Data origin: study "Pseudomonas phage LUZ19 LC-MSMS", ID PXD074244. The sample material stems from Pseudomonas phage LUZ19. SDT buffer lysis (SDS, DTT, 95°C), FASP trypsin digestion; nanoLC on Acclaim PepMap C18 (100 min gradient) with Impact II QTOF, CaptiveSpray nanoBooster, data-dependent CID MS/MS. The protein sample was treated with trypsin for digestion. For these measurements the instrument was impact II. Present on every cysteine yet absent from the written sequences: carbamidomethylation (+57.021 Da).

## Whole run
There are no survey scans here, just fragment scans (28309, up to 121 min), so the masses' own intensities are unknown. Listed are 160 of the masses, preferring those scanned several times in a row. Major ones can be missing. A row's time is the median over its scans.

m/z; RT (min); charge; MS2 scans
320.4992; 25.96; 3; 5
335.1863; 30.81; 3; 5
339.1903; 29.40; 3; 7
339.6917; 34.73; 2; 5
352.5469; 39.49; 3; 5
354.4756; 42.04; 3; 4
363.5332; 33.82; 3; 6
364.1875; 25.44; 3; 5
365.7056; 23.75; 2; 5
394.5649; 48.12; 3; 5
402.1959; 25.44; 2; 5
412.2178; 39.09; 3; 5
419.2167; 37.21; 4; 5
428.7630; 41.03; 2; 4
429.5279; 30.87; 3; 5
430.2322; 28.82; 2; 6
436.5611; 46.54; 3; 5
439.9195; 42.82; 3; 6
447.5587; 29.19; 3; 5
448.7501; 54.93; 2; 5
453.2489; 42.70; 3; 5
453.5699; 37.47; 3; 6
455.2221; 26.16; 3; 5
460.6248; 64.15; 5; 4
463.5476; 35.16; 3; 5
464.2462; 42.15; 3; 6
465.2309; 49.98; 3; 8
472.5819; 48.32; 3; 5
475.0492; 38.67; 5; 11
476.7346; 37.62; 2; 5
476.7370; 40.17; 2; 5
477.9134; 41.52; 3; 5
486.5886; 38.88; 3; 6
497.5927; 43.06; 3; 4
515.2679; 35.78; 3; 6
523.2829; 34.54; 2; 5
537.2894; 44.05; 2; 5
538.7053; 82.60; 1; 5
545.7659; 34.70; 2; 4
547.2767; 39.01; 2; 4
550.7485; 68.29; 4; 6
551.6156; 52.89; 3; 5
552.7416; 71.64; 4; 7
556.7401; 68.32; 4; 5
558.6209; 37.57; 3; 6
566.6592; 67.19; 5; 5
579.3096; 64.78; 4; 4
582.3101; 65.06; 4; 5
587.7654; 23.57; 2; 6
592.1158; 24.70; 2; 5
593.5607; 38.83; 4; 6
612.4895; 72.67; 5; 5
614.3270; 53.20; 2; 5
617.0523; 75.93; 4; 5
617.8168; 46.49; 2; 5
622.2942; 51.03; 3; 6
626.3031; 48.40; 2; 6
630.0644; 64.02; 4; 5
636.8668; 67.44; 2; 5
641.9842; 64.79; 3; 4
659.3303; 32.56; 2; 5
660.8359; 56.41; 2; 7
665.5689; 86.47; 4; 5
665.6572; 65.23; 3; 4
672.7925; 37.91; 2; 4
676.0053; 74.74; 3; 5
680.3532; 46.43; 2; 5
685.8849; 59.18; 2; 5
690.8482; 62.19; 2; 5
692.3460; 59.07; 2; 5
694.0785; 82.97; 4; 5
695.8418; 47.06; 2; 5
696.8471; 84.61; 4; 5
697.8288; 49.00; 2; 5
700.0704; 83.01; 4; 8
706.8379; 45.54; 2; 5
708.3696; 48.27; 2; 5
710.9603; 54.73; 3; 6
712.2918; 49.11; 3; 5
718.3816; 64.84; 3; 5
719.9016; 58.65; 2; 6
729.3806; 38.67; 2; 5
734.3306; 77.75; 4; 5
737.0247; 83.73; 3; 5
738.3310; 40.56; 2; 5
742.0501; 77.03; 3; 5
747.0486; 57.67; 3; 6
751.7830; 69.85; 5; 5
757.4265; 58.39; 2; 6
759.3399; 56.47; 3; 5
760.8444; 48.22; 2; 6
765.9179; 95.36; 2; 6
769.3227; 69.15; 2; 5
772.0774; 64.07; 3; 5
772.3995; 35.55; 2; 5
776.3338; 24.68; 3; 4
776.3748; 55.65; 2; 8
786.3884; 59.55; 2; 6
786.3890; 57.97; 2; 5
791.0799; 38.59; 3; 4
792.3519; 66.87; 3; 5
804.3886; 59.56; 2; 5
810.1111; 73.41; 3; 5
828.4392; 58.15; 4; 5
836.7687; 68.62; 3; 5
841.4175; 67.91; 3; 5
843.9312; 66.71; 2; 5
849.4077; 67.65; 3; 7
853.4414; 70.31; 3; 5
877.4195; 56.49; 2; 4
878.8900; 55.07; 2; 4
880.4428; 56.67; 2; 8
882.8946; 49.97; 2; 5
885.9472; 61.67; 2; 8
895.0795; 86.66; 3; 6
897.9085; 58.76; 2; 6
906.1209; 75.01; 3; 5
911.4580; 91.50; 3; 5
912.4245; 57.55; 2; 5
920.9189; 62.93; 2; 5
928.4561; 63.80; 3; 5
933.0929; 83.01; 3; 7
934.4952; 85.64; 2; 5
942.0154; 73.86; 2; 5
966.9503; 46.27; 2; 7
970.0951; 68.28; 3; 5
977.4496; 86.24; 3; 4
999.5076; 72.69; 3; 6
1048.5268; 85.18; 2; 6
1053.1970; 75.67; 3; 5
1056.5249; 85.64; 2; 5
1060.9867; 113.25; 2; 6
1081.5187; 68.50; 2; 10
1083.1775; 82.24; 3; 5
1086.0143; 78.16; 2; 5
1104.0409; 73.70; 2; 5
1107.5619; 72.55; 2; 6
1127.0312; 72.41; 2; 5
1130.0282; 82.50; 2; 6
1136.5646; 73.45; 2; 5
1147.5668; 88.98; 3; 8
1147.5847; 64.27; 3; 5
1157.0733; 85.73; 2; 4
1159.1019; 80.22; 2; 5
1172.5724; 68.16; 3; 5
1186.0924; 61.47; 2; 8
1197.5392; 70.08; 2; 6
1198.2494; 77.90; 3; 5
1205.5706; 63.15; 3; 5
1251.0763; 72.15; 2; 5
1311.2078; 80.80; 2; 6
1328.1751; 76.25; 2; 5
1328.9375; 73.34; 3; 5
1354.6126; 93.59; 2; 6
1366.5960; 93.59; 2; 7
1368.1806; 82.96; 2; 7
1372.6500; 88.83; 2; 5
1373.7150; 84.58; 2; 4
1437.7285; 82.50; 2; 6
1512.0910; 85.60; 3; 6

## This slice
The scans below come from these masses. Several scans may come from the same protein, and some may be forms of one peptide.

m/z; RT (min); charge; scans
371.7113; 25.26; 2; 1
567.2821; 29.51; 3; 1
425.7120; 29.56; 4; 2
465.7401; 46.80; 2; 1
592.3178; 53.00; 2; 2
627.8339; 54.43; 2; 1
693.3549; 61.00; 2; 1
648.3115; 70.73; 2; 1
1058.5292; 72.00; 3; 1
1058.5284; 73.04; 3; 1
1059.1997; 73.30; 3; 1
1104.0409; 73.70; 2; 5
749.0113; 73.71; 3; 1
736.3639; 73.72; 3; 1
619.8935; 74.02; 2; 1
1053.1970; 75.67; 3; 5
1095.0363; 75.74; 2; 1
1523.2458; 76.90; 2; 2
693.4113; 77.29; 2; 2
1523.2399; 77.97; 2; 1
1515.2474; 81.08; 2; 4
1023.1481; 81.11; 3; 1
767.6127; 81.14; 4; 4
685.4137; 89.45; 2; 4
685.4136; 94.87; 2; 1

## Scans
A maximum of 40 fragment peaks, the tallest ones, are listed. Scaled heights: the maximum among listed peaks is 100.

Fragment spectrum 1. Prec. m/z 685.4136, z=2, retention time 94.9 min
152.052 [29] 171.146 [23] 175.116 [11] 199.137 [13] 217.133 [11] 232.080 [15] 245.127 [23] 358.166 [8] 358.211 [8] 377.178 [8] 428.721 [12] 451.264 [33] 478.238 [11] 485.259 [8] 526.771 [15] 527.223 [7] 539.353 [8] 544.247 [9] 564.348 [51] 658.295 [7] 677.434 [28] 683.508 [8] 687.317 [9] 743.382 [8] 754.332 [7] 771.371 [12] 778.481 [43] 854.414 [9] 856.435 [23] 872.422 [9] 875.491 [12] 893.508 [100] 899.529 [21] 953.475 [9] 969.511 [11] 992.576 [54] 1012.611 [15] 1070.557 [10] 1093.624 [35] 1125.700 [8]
Plausible peptides:
  MLLLDAVNVILR (0.90)
Source protein: Tail tubular protein A (gp33, A9J7B9)
Peak annotations: 175.116 [y1]; 217.133 [a2]; 245.127 [b2]; 358.211 [b3]; 899.529 [y8]; 1012.611 [y9]; 1125.700 [y10]

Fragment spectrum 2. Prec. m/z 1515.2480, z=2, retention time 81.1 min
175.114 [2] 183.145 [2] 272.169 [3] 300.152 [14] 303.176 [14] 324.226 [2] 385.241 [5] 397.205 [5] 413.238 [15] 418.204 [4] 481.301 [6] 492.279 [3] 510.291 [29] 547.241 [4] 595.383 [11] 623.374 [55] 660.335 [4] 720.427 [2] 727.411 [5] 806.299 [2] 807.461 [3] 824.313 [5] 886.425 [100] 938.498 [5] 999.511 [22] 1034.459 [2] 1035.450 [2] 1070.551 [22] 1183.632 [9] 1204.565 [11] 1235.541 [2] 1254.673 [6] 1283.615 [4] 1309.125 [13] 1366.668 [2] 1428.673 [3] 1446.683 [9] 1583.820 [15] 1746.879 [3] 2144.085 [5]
Plausible peptides:
  IGELPIPSMDETYPTMAIALPELEDQR (0.99)
Source protein: Tail tubular protein A (gp33, A9J7B9)
Peak annotations: 300.152 [b3]; 303.176 [y2]; 324.226 [internal LPI]; 385.241 [a4]; 397.205 [internal GELP]; 413.238 [b4]; 418.204 [y3]; 492.279 [b5-H2O]; 510.291 [b5]; 547.241 [y4]; 595.383 [a6]; 623.374 [b6]; 660.335 [y5]; 720.427 [b7]; 807.461 [b8]; 886.425 [y7]; 938.498 [b9]; 999.511 [y8]; 1070.551 [y9]; 1183.632 [y10]; 1254.673 [y11]; 1283.615 [b12]; 1309.125 [y23++]; 1428.673 [b13-H2O]; 1446.683 [b13]; 1583.820 [y14]; 1746.879 [y15]; 2144.085 [b20]

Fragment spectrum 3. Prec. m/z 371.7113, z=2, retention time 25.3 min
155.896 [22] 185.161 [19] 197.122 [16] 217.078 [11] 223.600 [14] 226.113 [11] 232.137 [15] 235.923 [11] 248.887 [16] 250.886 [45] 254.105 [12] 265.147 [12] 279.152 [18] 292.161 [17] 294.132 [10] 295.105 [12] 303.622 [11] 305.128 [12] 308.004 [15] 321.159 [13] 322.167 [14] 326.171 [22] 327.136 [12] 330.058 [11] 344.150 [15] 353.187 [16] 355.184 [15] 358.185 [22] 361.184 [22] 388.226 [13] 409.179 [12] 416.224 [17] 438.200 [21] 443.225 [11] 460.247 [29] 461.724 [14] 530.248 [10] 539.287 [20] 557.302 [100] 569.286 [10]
Plausible peptides:
  GKPVEGR (0.95)
Source protein: Tail tubular protein A (gp33, A9J7B9)
Peak annotations: 232.137 [y2]; 279.152 [y5++]; 326.171 [internal PVE]; 344.150 [y3-NH3]; 361.184 [y3]; 443.225 [y4-NH3]; 460.247 [y4]; 539.287 [y5-H2O]; 557.302 [y5]

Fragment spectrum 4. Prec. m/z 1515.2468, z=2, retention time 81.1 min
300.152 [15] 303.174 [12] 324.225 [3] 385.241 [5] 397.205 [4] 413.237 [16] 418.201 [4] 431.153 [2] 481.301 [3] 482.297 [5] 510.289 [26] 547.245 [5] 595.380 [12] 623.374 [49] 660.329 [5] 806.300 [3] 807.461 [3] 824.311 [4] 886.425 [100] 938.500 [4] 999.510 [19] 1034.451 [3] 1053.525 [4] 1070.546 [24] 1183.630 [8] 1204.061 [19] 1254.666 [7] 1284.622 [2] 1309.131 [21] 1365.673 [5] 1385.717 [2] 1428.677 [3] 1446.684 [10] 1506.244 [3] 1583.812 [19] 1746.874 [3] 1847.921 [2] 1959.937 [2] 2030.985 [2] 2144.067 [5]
Same precursor as scan 2 and at about the same time. The peaks in common include scan 2's y7, y8, y9, y10, y11, y14, y15 and y23++.
Plausible peptides:
  IGELPIPSMDETYPTMAIALPELEDQR (0.99)
Source protein: Tail tubular protein A (gp33, A9J7B9)
Peak annotations: 300.152 [b3]; 303.174 [y2]; 324.225 [internal LPI]; 385.241 [a4]; 397.205 [internal GELP]; 413.237 [b4]; 418.201 [y3]; 482.297 [a5]; 510.289 [b5]; 547.245 [y4]; 595.380 [a6]; 623.374 [b6]; 660.329 [y5]; 807.461 [b8]; 886.425 [y7]; 938.500 [b9]; 999.510 [y8]; 1053.525 [b10]; 1070.546 [y9]; 1183.630 [y10]; 1204.061 [y21++]; 1254.666 [y11]; 1309.131 [y23++]; 1365.673 [y24++]; 1385.717 [y12]; 1428.677 [b13-H2O]; 1446.684 [b13]; 1506.244 [precursor-H2O++]; 1583.812 [y14]; 1746.874 [y15]; 1847.921 [y16]; 1959.937 [b18]; 2030.985 [b19]; 2144.067 [b20]

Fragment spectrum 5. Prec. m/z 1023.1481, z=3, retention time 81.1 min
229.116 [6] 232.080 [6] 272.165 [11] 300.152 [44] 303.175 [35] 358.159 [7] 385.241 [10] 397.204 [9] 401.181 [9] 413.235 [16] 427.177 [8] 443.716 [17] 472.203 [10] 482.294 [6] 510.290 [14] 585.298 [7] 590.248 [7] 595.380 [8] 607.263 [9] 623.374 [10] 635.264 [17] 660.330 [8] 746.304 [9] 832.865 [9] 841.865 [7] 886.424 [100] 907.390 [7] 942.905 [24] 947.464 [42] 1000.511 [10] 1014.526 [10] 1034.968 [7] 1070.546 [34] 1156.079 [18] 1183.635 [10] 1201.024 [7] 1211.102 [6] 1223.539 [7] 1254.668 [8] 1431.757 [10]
Plausible peptides:
  IGELPIPSMDETYPTMAIALPELEDQR with a potassium ion in place of a proton (+37.956 Da); the site is not settled (0.40)
Source protein: Tail tubular protein A (gp33, A9J7B9), if the peptide is right
Peak annotations: 300.152 [b3]; 303.175 [y2]; 358.159 [internal LED]; 385.241 [a4]; 397.204 [internal GELP]; 401.181 [y3-NH3]; 413.235 [b4]; 443.716 [y7++]; 482.294 [a5]; 510.290 [b5]; 595.380 [a6]; 623.374 [b6]; 660.330 [y5]; 886.424 [y7]; 1070.546 [y9]; 1183.635 [y10]; 1254.668 [y11]

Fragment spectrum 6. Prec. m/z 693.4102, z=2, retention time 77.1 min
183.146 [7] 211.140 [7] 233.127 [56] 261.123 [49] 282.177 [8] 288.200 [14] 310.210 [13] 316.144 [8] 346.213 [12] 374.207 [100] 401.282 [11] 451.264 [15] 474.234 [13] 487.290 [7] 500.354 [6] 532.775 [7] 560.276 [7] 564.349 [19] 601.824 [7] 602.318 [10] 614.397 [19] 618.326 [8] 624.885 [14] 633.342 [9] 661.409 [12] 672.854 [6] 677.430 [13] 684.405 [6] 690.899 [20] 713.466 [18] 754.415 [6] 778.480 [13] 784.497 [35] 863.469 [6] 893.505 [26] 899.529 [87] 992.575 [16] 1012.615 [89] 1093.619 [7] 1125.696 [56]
Against scan 1, the neutral mass is about 15.99 Da heavier. The peaks in common include scan 1's y8, y9 and y10. Shifted by that mass: scan 1's b2 to 261.123, b3 to 374.207.
Plausible peptides:
  M[Oxidation]LLLDAVNVILR (0.99)
Source protein: Tail tubular protein A (gp33, A9J7B9)
Peak annotations: 233.127 [a2]; 261.123 [b2]; 288.200 [y2]; 310.210 [b3-CH4SO]; 346.213 [a3]; 374.207 [b3]; 401.282 [y3]; 487.290 [b4]; 500.354 [y4]; 602.318 [b5]; 614.397 [y5]; 661.409 [precursor-CH4SO++]; 684.405 [precursor-H2O++]; 713.466 [y6]; 754.415 [b7-H2O]; 784.497 [y7]; 899.529 [y8]; 1012.615 [y9]; 1125.696 [y10]

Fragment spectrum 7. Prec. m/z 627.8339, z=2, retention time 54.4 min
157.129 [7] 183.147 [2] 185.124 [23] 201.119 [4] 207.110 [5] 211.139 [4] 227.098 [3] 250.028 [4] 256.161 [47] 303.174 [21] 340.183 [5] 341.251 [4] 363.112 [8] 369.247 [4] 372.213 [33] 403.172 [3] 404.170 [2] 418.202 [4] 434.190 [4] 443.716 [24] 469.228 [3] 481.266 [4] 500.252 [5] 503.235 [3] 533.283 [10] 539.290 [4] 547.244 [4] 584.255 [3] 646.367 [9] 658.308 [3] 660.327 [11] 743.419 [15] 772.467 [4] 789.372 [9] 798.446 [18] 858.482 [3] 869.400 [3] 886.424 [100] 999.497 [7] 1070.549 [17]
Against scan 4, the neutral mass is about 1774.83 Da lighter. The peaks in common include that scan's y2, y3, y4, y5, y7, y8 and y9. Moved by the same mass: scan 4's b19 to 256.161 (b3 here), b20 to 369.247 (b4 here).
Plausible peptides:
  AIALPELEDQR (0.99)
Source protein: Tail tubular protein A (gp33, A9J7B9)
Peak annotations: 185.124 [b2]; 256.161 [b3]; 303.174 [y2]; 340.183 [internal LPE]; 341.251 [a4]; 369.247 [b4]; 418.202 [y3]; 443.716 [y7++]; 469.228 [internal PELE]; 500.252 [y8++]; 547.244 [y4]; 584.255 [internal PELED]; 660.327 [y5]; 789.372 [y6]; 869.400 [y7-NH3]; 886.424 [y7]; 999.497 [y8]; 1070.549 [y9]

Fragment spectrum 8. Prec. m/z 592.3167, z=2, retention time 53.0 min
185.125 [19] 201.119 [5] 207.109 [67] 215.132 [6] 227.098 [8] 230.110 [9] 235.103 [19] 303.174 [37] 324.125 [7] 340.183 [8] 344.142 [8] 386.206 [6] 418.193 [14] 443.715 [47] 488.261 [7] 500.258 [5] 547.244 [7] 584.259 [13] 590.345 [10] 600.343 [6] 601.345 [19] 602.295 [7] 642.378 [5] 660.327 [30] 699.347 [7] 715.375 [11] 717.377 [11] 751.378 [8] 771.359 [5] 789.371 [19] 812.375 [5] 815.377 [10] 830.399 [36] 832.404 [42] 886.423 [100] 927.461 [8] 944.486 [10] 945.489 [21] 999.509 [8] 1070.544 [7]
Compared with scan 7, the neutral mass is about 71.03 Da lighter. The peaks in common include that scan's y4, y5, y6, y7, y7++, y8, y8++ and y9.
Plausible peptides:
  IALPELEDQR (0.99)
Source protein: Tail tubular protein A (gp33, A9J7B9)
Peak annotations: 303.174 [y2]; 340.183 [internal LPE]; 443.715 [y7++]; 500.258 [y8++]; 547.244 [y4]; 660.327 [y5]; 771.359 [y6-H2O]; 789.371 [y6]; 886.423 [y7]; 999.509 [y8]; 1070.544 [y9]

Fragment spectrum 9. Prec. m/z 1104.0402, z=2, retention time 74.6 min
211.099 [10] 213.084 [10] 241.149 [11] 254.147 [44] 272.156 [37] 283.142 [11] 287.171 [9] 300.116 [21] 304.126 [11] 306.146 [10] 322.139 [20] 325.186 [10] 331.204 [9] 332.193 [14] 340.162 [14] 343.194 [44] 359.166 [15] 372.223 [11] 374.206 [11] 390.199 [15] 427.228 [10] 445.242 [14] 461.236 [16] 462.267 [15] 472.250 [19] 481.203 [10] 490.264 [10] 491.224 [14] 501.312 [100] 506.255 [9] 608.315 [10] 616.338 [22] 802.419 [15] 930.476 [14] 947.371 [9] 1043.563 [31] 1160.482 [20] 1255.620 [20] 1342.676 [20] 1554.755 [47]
Plausible peptides:
  GTLAFYPDSPDLQWDGLGVR (0.99)
Source protein: Tail tubular protein A (gp33, A9J7B9)
Peak annotations: 254.147 [b3-H2O]; 272.156 [b3]; 300.116 [internal PDS]; 325.186 [b4-H2O]; 331.204 [y3]; 332.193 [internal LAF]; 343.194 [b4]; 462.267 [a5]; 472.250 [b5-H2O]; 490.264 [b5]; 501.312 [y5]; 616.338 [y6]; 802.419 [y7]; 930.476 [y8]; 1043.563 [y9]; 1255.620 [y11]; 1342.676 [y12]; 1554.755 [y14]

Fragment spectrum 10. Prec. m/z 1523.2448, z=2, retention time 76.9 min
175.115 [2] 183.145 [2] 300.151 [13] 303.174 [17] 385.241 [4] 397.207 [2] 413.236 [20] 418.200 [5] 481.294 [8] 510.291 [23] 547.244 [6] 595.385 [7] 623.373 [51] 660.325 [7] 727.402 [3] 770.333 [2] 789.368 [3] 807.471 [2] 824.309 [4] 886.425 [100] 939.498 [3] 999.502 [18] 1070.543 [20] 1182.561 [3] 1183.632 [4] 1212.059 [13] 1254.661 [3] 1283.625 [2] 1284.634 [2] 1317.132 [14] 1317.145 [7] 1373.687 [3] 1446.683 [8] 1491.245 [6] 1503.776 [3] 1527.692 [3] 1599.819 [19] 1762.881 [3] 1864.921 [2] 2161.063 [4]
Relative to scan 2, this peptide measures about 15.99 Da heavier. Recurring here: scan 2's y3, y4, y5, y7, y8, y9, y10 and y11. Moved by the same mass, divided by the ion's charge: scan 2's y14 to 1599.819, y15 to 1762.881, y23++ to 1317.132.
Plausible peptides:
  IGELPIPSMDETYPTM[Oxidation]AIALPELEDQR (0.99)
Source protein: Tail tubular protein A (gp33, A9J7B9)
Peak annotations: 300.151 [b3]; 303.174 [y2]; 385.241 [a4]; 397.207 [internal GELP]; 413.236 [b4]; 418.200 [y3]; 510.291 [b5]; 547.244 [y4]; 623.373 [b6]; 660.325 [y5]; 789.368 [y6]; 807.471 [b8]; 886.425 [y7]; 999.502 [y8]; 1070.543 [y9]; 1182.561 [b11]; 1183.632 [y10]; 1212.059 [y21++]; 1254.661 [y11]; 1283.625 [b12]; 1284.634 [b12 iso1]; 1317.132 [y23++]; 1373.687 [y24++]; 1446.683 [b13]; 1491.245 [precursor-CH4SO++]; 1599.819 [y14]; 1762.881 [y15]

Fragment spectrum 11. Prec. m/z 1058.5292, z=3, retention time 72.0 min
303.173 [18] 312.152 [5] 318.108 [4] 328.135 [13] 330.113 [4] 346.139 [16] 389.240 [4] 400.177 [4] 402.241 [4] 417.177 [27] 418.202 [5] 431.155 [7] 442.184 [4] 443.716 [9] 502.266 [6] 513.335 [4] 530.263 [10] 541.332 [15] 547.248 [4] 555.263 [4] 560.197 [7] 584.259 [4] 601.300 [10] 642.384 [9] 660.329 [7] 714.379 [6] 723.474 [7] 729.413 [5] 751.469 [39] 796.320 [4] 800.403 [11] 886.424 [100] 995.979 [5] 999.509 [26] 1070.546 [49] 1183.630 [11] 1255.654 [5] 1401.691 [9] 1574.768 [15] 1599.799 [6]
Compared with scan 10, this peptide measures about 128.09 Da heavier. Recurring here: scan 10's y3, y4, y5, y7, y8, y9, y10 and y14. Shifted by that mass: that scan's b4 to 541.332 (b5 here), b6 to 751.469 (b7 here), b13 to 1574.768 (b14 here).
Plausible peptides:
  KIGELPIPSMDETYPTM[Oxidation]AIALPELEDQR (0.90)
Source protein: Tail tubular protein A (gp33, A9J7B9)
Peak annotations: 303.173 [y2]; 417.177 [internal PTM[Oxidation]A]; 418.202 [y3]; 431.155 [internal PSMD]; 443.716 [y7++]; 513.335 [a5]; 530.263 [internal PTM[Oxidation]AI]; 541.332 [b5]; 547.248 [y4]; 560.197 [internal PSMDE]; 584.259 [internal PELED]; 601.300 [internal PTM[Oxidation]AIA]; 660.329 [y5]; 723.474 [a7]; 751.469 [b7]; 800.403 [y14++]; 886.424 [y7]; 995.979 [b18++]; 999.509 [y8]; 1070.546 [y9]; 1183.630 [y10]; 1401.691 [y12]; 1574.768 [b14]; 1599.799 [y14]

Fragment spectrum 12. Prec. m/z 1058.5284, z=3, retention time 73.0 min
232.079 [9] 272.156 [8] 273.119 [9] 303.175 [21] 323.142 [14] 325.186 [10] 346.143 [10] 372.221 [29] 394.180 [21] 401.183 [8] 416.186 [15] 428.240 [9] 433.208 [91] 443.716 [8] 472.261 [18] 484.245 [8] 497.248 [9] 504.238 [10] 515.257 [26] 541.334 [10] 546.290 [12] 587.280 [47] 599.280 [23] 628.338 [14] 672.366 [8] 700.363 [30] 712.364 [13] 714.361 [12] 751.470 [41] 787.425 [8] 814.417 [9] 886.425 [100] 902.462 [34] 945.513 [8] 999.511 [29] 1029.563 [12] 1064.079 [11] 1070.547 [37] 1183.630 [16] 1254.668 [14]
Same precursor as scan 11. A modification may sit on another residue here, which would move the fragments between the two sites. Recurring here: that scan's b5, b7, y2, y7, y7++, y8, y9 and y10.
Plausible peptides:
  KIGELPIPSM[Oxidation]DETYPTMAIALPELEDQR (0.65)
  KIGELPIPSMDETYPTM[Oxidation]AIALPELEDQR (0.25)
The fragments leave the site open.
Source protein: Tail tubular protein A (gp33, A9J7B9)
Peak annotations for the leading candidate: 303.175 [y2]; 401.183 [internal PTMA]; 443.716 [y7++]; 541.334 [b5]; 714.361 [b13++]; 751.470 [b7]; 886.425 [y7]; 999.511 [y8]; 1070.547 [y9]; 1183.630 [y10]; 1254.668 [y11]

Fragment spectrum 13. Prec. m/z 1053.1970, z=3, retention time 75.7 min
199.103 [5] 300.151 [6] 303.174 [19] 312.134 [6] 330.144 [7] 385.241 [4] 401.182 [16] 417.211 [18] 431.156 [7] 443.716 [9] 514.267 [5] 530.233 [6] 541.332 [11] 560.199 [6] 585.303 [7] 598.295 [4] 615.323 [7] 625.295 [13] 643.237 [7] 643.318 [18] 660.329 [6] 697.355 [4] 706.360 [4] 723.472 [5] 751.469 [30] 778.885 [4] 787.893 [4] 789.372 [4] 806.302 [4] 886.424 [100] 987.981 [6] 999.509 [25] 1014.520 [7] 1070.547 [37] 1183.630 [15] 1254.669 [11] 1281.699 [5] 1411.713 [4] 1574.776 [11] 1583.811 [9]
Compared with scan 11, this peptide measures about 16.00 Da lighter. The peaks in common include that scan's b14, y2, y5, y7, y7++, y8, y9 and y10. Shifted by that mass, divided by the ion's charge: scan 11's b18++ to 987.981, y14 to 1583.811.
Plausible peptides:
  KIGELPIPSMDETYPTMAIALPELEDQR (0.90)
Source protein: Tail tubular protein A (gp33, A9J7B9)
Peak annotations: 303.174 [y2]; 401.182 [y3-NH3]; 431.156 [internal PSMD]; 443.716 [y7++]; 514.267 [internal PTMAI]; 541.332 [b5]; 560.199 [internal PSMDE]; 585.303 [internal PTMAIA]; 660.329 [y5]; 697.355 [b13-H2O++]; 706.360 [b13++]; 723.472 [a7]; 751.469 [b7]; 778.885 [b14-H2O++]; 787.893 [b14++]; 789.372 [y6]; 886.424 [y7]; 987.981 [b18++]; 999.509 [y8]; 1070.547 [y9]; 1183.630 [y10]; 1254.669 [y11]; 1411.713 [b13]; 1574.776 [b14]; 1583.811 [y14]

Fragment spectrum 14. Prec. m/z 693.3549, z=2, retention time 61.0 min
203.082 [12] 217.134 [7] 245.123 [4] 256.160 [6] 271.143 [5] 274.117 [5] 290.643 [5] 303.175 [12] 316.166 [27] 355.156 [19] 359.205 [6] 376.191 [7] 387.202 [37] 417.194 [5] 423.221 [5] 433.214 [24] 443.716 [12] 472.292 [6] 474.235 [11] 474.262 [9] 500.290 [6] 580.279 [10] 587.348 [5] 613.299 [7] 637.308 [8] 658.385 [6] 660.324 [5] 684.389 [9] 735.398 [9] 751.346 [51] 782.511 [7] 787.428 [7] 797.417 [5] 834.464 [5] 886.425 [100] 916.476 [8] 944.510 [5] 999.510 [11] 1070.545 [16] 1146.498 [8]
Compared with scan 7, the neutral mass is about 131.04 Da heavier. The peaks in common include that scan's y2, y5, y7, y7++, y8 and y9. Moved by the same mass: scan 7's b2 to 316.166 (b3 here), b3 to 387.202 (b4 here), b4 to 500.290 (b5 here).
Plausible peptides:
  MAIALPELEDQR (0.99)
Source protein: Tail tubular protein A (gp33, A9J7B9)
Peak annotations: 203.082 [b2]; 303.175 [y2]; 316.166 [b3]; 387.202 [b4]; 443.716 [y7++]; 472.292 [a5]; 500.290 [b5]; 660.324 [y5]; 886.425 [y7]; 999.510 [y8]; 1070.545 [y9]

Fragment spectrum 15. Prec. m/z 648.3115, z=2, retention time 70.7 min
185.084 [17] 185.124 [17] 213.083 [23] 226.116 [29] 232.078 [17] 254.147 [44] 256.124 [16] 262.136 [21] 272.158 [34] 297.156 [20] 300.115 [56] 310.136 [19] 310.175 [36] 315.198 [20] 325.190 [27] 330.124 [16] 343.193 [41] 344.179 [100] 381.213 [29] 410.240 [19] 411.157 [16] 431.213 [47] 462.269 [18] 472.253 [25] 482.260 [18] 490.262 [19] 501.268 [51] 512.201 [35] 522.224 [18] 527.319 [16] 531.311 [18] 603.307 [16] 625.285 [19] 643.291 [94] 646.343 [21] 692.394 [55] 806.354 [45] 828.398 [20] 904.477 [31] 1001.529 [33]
Relative to scan 9, the neutral mass is about 911.46 Da lighter. Recurring here: scan 9's b3, b4 and b5. Moved by the same mass: scan 9's y12 to 431.213 (y4 here), y14 to 643.291 (y6 here).
Plausible peptides:
  GTLAFYPDSPDL (0.99)
Source protein: Tail tubular protein A (gp33, A9J7B9)
Peak annotations: 213.083 [internal PD]; 254.147 [b3-H2O]; 272.158 [b3]; 300.115 [internal PDS]; 315.198 [a4]; 325.190 [b4-H2O]; 343.193 [b4]; 344.179 [y3]; 431.213 [y4]; 462.269 [a5]; 472.253 [b5-H2O]; 490.262 [b5]; 625.285 [y6-H2O]; 643.291 [y6]; 806.354 [y7]

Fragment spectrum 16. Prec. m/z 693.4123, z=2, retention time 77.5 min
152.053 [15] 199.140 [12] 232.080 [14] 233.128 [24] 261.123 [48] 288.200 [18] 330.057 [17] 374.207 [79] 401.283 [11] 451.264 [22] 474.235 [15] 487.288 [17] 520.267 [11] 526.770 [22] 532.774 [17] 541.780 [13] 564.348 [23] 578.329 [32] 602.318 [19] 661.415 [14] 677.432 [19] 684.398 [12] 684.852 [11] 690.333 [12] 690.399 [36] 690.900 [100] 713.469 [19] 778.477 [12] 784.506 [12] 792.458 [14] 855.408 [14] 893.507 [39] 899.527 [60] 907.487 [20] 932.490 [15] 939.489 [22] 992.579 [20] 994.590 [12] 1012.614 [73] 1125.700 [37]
The same precursor as scan 6 and at about the same time. Recurring here: that scan's b5, y2, y3, y6, y7, y8, y9 and y10.
Plausible peptides:
  M[Oxidation]LLLDAVNVILR (0.99)
Source protein: Tail tubular protein A (gp33, A9J7B9)
Peak annotations: 233.128 [a2]; 261.123 [b2]; 288.200 [y2]; 374.207 [b3]; 401.283 [y3]; 487.288 [b4]; 602.318 [b5]; 684.398 [precursor-H2O++]; 713.469 [y6]; 784.506 [y7]; 899.527 [y8]; 994.590 [y9-H2O]; 1012.614 [y9]; 1125.700 [y10]

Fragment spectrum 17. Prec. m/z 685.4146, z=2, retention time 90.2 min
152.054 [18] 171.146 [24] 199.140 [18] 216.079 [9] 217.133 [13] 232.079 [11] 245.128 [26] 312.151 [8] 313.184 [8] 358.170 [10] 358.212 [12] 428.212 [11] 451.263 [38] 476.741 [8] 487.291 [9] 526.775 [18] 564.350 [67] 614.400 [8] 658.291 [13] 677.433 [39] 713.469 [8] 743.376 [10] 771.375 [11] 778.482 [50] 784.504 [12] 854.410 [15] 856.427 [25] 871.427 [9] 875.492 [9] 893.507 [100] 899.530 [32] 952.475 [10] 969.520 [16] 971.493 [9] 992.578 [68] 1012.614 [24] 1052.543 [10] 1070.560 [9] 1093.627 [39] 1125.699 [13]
Same precursor as scan 1, but 5 min earlier. The peaks in common include that scan's b2, b3, y8, y9 and y10.
Plausible peptides:
  MLLLDAVNVILR (0.99)
Source protein: Tail tubular protein A (gp33, A9J7B9)
Peak annotations: 217.133 [a2]; 245.128 [b2]; 358.212 [b3]; 614.400 [y5]; 713.469 [y6]; 784.504 [y7]; 899.530 [y8]; 1012.614 [y9]; 1125.699 [y10]

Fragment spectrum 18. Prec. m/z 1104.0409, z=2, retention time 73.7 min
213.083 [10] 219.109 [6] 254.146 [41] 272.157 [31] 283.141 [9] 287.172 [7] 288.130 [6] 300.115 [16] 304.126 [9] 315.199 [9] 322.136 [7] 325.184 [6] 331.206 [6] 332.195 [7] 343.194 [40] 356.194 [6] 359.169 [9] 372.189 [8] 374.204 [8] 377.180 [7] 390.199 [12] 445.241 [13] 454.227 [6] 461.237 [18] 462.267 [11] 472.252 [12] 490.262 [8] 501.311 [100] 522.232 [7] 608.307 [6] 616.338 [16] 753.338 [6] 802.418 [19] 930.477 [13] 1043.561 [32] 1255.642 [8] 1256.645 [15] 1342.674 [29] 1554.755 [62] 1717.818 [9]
The same precursor as scan 9. The peaks in common include scan 9's y5, y6, y7, y8, y9, y11, y12 and y14.
Plausible peptides:
  GTLAFYPDSPDLQWDGLGVR (0.99)
Source protein: Tail tubular protein A (gp33, A9J7B9)
Peak annotations: 254.146 [b3-H2O]; 272.157 [b3]; 315.199 [a4]; 325.184 [b4-H2O]; 331.206 [y3]; 332.195 [internal LAF]; 343.194 [b4]; 454.227 [internal PDLQ]; 462.267 [a5]; 472.252 [b5-H2O]; 490.262 [b5]; 501.311 [y5]; 616.338 [y6]; 802.418 [y7]; 930.477 [y8]; 1043.561 [y9]; 1255.642 [y11]; 1342.674 [y12]; 1554.755 [y14]; 1717.818 [y15]

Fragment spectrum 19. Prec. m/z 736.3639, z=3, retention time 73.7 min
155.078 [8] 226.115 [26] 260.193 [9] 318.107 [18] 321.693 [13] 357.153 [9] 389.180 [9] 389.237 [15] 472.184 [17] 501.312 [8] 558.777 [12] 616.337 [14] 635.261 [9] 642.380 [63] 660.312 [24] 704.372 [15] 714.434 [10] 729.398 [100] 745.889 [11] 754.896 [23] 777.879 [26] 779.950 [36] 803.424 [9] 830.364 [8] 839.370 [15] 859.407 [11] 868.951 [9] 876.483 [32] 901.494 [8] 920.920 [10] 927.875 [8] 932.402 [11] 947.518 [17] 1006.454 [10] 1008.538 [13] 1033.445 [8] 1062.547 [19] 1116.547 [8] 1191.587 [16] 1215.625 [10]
Plausible peptides:
  GTLAFYPDSPDLQWDGLGVR (0.60)
Source protein: Tail tubular protein A (gp33, A9J7B9), if the peptide is right
Peak annotations: 501.312 [y5]; 616.337 [y6]; 777.879 [y14++]; 859.407 [y15++]

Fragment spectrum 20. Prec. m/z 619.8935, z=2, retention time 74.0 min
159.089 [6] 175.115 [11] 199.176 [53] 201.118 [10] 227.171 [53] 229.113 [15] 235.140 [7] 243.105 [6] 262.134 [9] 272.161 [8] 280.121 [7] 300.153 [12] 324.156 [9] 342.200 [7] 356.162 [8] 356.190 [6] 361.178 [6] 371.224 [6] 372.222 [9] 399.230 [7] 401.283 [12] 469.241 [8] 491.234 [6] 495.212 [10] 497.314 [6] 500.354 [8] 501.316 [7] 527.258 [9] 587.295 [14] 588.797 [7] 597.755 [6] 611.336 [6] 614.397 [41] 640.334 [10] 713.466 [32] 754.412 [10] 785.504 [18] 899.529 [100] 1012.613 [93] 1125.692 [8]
Relative to scan 1, the neutral mass is about 131.04 Da lighter. The peaks in common include scan 1's y8, y9 and y10.
Plausible peptides:
  LLLDAVNVILR (0.99)
Source protein: Tail tubular protein A (gp33, A9J7B9)
Peak annotations: 300.153 [internal LDA]; 342.200 [internal LLD]; 401.283 [y3]; 500.354 [y4]; 614.397 [y5]; 713.466 [y6]; 899.529 [y8]; 1012.613 [y9]; 1125.692 [y10]

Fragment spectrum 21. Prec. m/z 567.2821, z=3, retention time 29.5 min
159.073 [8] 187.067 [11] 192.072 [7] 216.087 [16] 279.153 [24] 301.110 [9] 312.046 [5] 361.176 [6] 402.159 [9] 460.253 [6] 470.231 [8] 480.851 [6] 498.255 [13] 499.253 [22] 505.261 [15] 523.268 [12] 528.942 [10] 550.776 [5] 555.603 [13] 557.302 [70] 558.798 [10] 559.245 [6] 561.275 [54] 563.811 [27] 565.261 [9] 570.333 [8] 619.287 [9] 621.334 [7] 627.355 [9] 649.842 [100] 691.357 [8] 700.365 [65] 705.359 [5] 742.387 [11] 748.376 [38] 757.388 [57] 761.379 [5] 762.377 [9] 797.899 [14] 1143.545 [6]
Relative to scan 3, this peptide measures about 957.42 Da heavier. Recurring here: that scan's y3, y4, y5 and y5++.
Plausible peptides:
  DANTGDDRIGKPVEGR (0.99)
Source protein: Tail tubular protein A (gp33, A9J7B9)
Peak annotations: 279.153 [y5++]; 301.110 [b3]; 361.176 [y3]; 402.159 [b4]; 460.253 [y4]; 505.261 [y14+++]; 528.942 [y15+++]; 557.302 [y5]; 561.275 [precursor-H2O+++]; 563.811 [y10++]; 621.334 [y11++]; 649.842 [y12++]; 691.357 [y13-H2O++]; 700.365 [y13++]; 748.376 [y14-H2O++]; 757.388 [y14++]; 1143.545 [b11]

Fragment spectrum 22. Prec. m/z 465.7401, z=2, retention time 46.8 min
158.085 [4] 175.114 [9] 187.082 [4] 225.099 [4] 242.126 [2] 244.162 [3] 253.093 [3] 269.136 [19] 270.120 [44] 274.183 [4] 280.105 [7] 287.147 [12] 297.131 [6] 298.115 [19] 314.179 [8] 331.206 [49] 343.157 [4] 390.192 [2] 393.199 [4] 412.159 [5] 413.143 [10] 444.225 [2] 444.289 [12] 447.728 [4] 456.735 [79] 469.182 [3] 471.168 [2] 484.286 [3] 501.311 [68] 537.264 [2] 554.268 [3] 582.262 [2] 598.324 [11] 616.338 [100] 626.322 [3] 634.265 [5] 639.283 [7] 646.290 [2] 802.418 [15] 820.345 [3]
Relative to scan 9, this peptide measures about 1276.60 Da lighter. The peaks in common include that scan's y3, y5, y6 and y7.
Plausible peptides:
  QWDGLGVR (0.99)
Source protein: Tail tubular protein A (gp33, A9J7B9)
Peak annotations: 175.114 [y1]; 274.183 [y2]; 287.147 [a2]; 297.131 [b2-H2O]; 298.115 [b2-NH3]; 314.179 [y3-NH3]; 331.206 [y3]; 343.157 [internal DGLG]; 393.199 [y7-NH3++]; 412.159 [b3-H2O]; 413.143 [b3-NH3]; 444.289 [y4]; 456.735 [precursor-H2O++]; 469.182 [b4-H2O]; 484.286 [y5-NH3]; 501.311 [y5]; 582.262 [b5-H2O]; 598.324 [y6-H2O]; 616.338 [y6]; 639.283 [b6-H2O]; 802.418 [y7]

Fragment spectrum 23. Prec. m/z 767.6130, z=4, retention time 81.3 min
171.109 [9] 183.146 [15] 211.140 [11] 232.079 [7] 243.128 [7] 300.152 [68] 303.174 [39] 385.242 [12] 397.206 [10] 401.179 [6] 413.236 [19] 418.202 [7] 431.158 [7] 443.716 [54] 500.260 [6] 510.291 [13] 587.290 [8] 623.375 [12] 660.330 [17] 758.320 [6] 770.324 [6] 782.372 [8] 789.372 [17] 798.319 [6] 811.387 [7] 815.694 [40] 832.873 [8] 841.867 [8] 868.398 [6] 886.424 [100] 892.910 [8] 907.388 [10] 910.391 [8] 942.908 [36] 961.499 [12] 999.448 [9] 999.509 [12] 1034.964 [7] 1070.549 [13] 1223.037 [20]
Plausible peptides: no reliable match

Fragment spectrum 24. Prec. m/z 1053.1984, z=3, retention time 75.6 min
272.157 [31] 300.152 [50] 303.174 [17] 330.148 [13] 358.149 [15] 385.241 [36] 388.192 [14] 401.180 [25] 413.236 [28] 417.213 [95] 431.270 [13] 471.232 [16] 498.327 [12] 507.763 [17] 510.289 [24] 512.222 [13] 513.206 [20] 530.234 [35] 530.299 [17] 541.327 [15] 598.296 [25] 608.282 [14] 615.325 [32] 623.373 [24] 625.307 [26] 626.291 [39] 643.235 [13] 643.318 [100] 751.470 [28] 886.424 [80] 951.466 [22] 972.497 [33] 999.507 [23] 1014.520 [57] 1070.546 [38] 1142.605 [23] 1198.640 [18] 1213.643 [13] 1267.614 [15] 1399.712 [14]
Same precursor as scan 13 and at about the same time. Recurring here: scan 13's b5, b7, y2, y7, y8 and y9.
Plausible peptides:
  KIGELPIPSMDETYPTMAIALPELEDQR (0.60)
Source protein: Tail tubular protein A (gp33, A9J7B9), if the peptide is right
Peak annotations: 303.174 [y2]; 401.180 [y3-NH3]; 541.327 [b5]; 751.470 [b7]; 886.424 [y7]; 999.507 [y8]; 1070.546 [y9]

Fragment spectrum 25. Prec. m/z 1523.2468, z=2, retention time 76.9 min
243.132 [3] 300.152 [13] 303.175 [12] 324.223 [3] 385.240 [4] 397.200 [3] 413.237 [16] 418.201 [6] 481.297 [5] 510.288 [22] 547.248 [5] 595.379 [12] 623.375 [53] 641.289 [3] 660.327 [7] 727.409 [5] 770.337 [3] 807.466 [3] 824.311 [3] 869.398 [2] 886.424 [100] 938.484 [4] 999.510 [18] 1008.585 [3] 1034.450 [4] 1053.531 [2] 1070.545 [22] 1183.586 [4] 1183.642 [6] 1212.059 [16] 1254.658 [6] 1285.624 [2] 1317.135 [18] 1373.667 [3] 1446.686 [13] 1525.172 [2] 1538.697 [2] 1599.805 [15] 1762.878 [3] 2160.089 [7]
Same precursor as scan 10 and at about the same time. Recurring here: scan 10's y9, y10, y11, y14, y15, y21++, y23++ and y24++.
Plausible peptides:
  IGELPIPSMDETYPTM[Oxidation]AIALPELEDQR (0.99)
Source protein: Tail tubular protein A (gp33, A9J7B9)
Peak annotations: 243.132 [internal EL]; 300.152 [b3]; 303.175 [y2]; 413.237 [b4]; 418.201 [y3]; 510.288 [b5]; 547.248 [y4]; 595.379 [a6]; 623.375 [b6]; 660.327 [y5]; 807.466 [b8]; 869.398 [y7-NH3]; 886.424 [y7]; 938.484 [b9]; 999.510 [y8]; 1053.531 [b10]; 1070.545 [y9]; 1183.642 [y10]; 1212.059 [y21++]; 1254.658 [y11]; 1317.135 [y23++]; 1373.667 [y24++]; 1446.686 [b13]; 1599.805 [y14]; 1762.878 [y15]; 2160.089 [b20]

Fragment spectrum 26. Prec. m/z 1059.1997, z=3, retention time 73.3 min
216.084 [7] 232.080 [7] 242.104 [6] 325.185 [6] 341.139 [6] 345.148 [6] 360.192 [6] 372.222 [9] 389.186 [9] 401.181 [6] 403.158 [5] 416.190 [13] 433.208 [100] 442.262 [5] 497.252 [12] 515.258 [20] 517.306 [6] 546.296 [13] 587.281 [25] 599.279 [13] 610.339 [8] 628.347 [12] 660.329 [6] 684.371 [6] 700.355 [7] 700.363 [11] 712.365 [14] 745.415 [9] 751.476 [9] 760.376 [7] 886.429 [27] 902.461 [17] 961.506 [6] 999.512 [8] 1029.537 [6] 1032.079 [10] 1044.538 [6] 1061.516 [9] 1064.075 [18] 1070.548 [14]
Plausible peptides:
  KIGELPIPSMDETYPTM[Oxidation]AIALPELEDQR picked at isotope +2 (0.40)
  KIGELPIPSM[Oxidation]DETYPTMAIALPELEDQR picked at isotope +2 (0.20)
The fragments leave the site open.
Source protein: Tail tubular protein A (gp33, A9J7B9), if the peptide is right
Peak annotations for the leading candidate: 401.181 [y3-NH3]; 660.329 [y5]; 751.476 [b7]; 886.429 [y7]; 999.512 [y8]; 1070.548 [y9]

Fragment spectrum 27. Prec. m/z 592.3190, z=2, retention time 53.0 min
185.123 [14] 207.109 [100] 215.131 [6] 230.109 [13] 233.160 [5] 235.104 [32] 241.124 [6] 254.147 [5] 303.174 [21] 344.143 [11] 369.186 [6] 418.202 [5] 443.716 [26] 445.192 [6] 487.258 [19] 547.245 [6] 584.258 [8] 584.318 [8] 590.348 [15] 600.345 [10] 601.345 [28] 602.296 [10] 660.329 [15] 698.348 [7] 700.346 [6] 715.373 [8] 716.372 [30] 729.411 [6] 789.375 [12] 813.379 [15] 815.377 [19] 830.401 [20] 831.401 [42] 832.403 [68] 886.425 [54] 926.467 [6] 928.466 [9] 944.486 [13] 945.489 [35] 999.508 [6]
Same precursor as scan 8 and at about the same time. Recurring here: scan 8's y2, y4, y5, y6, y7, y7++ and y8.
Plausible peptides:
  IALPELEDQR (0.99)
Source protein: Tail tubular protein A (gp33, A9J7B9)
Peak annotations: 303.174 [y2]; 418.202 [y3]; 443.716 [y7++]; 547.245 [y4]; 660.329 [y5]; 789.375 [y6]; 886.425 [y7]; 999.508 [y8]

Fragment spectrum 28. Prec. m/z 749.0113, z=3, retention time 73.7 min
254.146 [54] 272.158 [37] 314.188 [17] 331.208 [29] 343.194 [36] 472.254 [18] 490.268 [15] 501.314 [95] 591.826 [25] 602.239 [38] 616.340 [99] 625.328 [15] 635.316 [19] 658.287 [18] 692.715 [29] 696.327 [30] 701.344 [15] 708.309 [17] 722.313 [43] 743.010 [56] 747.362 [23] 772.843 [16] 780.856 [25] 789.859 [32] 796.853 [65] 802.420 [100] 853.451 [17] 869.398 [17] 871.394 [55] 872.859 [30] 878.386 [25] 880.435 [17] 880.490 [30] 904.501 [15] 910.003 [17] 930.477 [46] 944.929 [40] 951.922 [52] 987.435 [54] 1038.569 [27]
Plausible peptides:
  GTLAFYPDSPDLQWDGLGVR, carrying a calcium ion in place of two protons (+37.947 Da) at an undetermined site (0.40)
Source protein: Tail tubular protein A (gp33, A9J7B9), if the peptide is right
Peak annotations: 254.146 [b3-H2O]; 272.158 [b3]; 331.208 [y3]; 343.194 [b4]; 472.254 [b5-H2O]; 490.268 [b5]; 501.314 [y5]; 616.340 [y6]; 635.316 [b6-H2O]; 743.010 [precursor-H2O+++]; 796.853 [y14++]; 802.420 [y7]; 878.386 [y15++]; 930.477 [y8]; 951.922 [y16++]; 987.435 [y17++]

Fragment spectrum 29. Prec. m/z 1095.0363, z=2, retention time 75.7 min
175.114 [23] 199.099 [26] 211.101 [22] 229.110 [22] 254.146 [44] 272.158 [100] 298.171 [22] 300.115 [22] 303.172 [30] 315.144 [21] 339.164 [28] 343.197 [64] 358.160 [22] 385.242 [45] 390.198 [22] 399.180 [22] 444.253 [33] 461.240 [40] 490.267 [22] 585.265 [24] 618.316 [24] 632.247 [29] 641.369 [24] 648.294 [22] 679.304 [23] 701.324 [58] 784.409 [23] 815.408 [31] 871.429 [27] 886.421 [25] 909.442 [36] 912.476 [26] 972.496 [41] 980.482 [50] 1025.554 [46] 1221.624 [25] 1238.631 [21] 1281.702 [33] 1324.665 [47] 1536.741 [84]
Plausible peptides:
  GTLAFYPDSPDLQWD[Dehydrated]GLGVR (0.35)
Source protein: Tail tubular protein A (gp33, A9J7B9), if the peptide is right
Peak annotations: 254.146 [b3-H2O]; 272.158 [b3]; 343.197 [b4]; 490.267 [b5]; 784.409 [y7]; 912.476 [y8]; 1025.554 [y9]; 1324.665 [y12]; 1536.741 [y14]

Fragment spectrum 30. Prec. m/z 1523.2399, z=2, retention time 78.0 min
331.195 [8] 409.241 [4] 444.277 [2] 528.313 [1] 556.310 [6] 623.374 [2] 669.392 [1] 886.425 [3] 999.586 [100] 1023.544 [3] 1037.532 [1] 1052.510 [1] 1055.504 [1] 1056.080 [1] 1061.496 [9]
Plausible peptides:
  IGELPIPSM[Oxidation]DETYPTMAIALPELEDQR (0.30)
  IGELPIPSMDETYPTM[Oxidation]AIALPELEDQR (0.30)
The fragments leave the site open.
Source protein: Tail tubular protein A (gp33, A9J7B9), if the peptide is right
Peak annotations for the leading candidate: 623.374 [b6]; 886.425 [y7]

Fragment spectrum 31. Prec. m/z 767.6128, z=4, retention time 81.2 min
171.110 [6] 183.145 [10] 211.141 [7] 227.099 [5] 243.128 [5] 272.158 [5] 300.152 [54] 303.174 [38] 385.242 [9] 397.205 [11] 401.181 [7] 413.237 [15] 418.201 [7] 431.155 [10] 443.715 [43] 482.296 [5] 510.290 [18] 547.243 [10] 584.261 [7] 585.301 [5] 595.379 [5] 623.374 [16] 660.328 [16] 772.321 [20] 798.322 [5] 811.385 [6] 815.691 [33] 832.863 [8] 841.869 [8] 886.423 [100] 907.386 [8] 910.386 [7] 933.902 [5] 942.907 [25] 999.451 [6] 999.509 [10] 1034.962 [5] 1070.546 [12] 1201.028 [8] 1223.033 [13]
Plausible peptides:
  IGELPIPSMDETYPTMAIALPELEDQR with a potassium ion in place of a proton (+37.956 Da); the site is not settled (0.40)
Source protein: Tail tubular protein A (gp33, A9J7B9), if the peptide is right
Peak annotations: 171.110 [b2]; 272.158 [a3]; 300.152 [b3]; 303.174 [y2]; 385.242 [a4]; 397.205 [internal GELP]; 401.181 [y3-NH3]; 413.237 [b4]; 418.201 [y3]; 443.715 [y7++]; 482.296 [a5]; 510.290 [b5]; 547.243 [y4]; 585.301 [internal PTMAIA]; 595.379 [a6]; 623.374 [b6]; 660.328 [y5]; 886.423 [y7]; 999.509 [y8]; 1070.546 [y9]; 1223.033 [y21++]

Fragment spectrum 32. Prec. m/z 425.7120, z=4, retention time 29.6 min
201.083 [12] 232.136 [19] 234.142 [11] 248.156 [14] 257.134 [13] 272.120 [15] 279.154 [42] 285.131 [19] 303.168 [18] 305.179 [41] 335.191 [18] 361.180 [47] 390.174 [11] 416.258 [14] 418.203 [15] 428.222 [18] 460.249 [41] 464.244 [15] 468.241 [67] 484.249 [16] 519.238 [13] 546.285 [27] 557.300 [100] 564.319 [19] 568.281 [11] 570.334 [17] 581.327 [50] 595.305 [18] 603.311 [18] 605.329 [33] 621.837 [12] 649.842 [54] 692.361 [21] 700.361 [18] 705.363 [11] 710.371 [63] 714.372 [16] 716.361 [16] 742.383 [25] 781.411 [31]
Same neutral mass as scan 21, at another charge and at about the same time. The peaks in common include that scan's y3, y4, y5, y5++, y12++ and y13++.
Plausible peptides:
  DANTGDDRIGKPVEGR (0.90)
Source protein: Tail tubular protein A (gp33, A9J7B9)
Peak annotations: 232.136 [y2]; 279.154 [y5++]; 361.180 [y3]; 460.249 [y4]; 557.300 [y5]; 649.842 [y12++]; 700.361 [y13++]

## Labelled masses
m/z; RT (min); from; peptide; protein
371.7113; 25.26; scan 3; GKPVEGR; gp33
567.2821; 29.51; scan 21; DANTGDDRIGKPVEGR; gp33
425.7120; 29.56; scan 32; DANTGDDRIGKPVEGR; gp33
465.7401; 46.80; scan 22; QWDGLGVR; gp33
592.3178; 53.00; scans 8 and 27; IALPELEDQR; gp33
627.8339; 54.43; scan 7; AIALPELEDQR; gp33
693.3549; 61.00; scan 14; MAIALPELEDQR; gp33
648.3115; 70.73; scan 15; GTLAFYPDSPDL; gp33
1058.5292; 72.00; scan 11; KIGELPIPSMDETYPTM[Oxidation]AIALPELEDQR; gp33
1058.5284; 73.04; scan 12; KIGELPIPSM[Oxidation]DETYPTMAIALPELEDQR (site uncertain); gp33
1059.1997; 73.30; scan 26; KIGELPIPSMDETYPTM[Oxidation]AIALPELEDQR picked at isotope +2 (only a guess); gp33, if the peptide is right
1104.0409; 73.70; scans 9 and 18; GTLAFYPDSPDLQWDGLGVR; gp33
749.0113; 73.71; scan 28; GTLAFYPDSPDLQWDGLGVR with a calcium ion in place of two protons (+37.947 Da) (unlocalised) (only a guess); gp33, if the peptide is right
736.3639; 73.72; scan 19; GTLAFYPDSPDLQWDGLGVR (uncertain); gp33, if the peptide is right
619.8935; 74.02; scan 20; LLLDAVNVILR; gp33
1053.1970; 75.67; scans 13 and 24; KIGELPIPSMDETYPTMAIALPELEDQR; gp33
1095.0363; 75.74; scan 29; GTLAFYPDSPDLQWD[Dehydrated]GLGVR (only a guess); gp33, if the peptide is right
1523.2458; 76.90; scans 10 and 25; IGELPIPSMDETYPTM[Oxidation]AIALPELEDQR; gp33
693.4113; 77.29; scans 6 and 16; M[Oxidation]LLLDAVNVILR; gp33
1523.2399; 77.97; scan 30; IGELPIPSM[Oxidation]DETYPTMAIALPELEDQR (only a guess); gp33, if the peptide is right
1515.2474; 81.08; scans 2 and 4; IGELPIPSMDETYPTMAIALPELEDQR; gp33
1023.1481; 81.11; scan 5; IGELPIPSMDETYPTMAIALPELEDQR with a potassium ion in place of a proton (+37.956 Da); the site is not settled (only a guess); gp33, if the peptide is right
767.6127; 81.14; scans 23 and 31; IGELPIPSMDETYPTMAIALPELEDQR plus a potassium ion in place of a proton (+37.956 Da), site not determined (only a guess); gp33, if the peptide is right
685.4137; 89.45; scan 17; MLLLDAVNVILR; gp33
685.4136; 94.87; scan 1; MLLLDAVNVILR; gp33

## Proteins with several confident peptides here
- Scans 1, 2, 3, 4, 6, 7, 8, 9, 10, 11, 12, 13, 14, 15, 16, 17, 18, 20, 21, 22, 25, 27 and 32: 12 peptides of Tail tubular protein A (gp33, A9J7B9). These scans cover residues 1-40 and 71-106 of its 184 residues. Scans 5, 19, 24, 26, 28, 29, 30 and 31 may belong here too.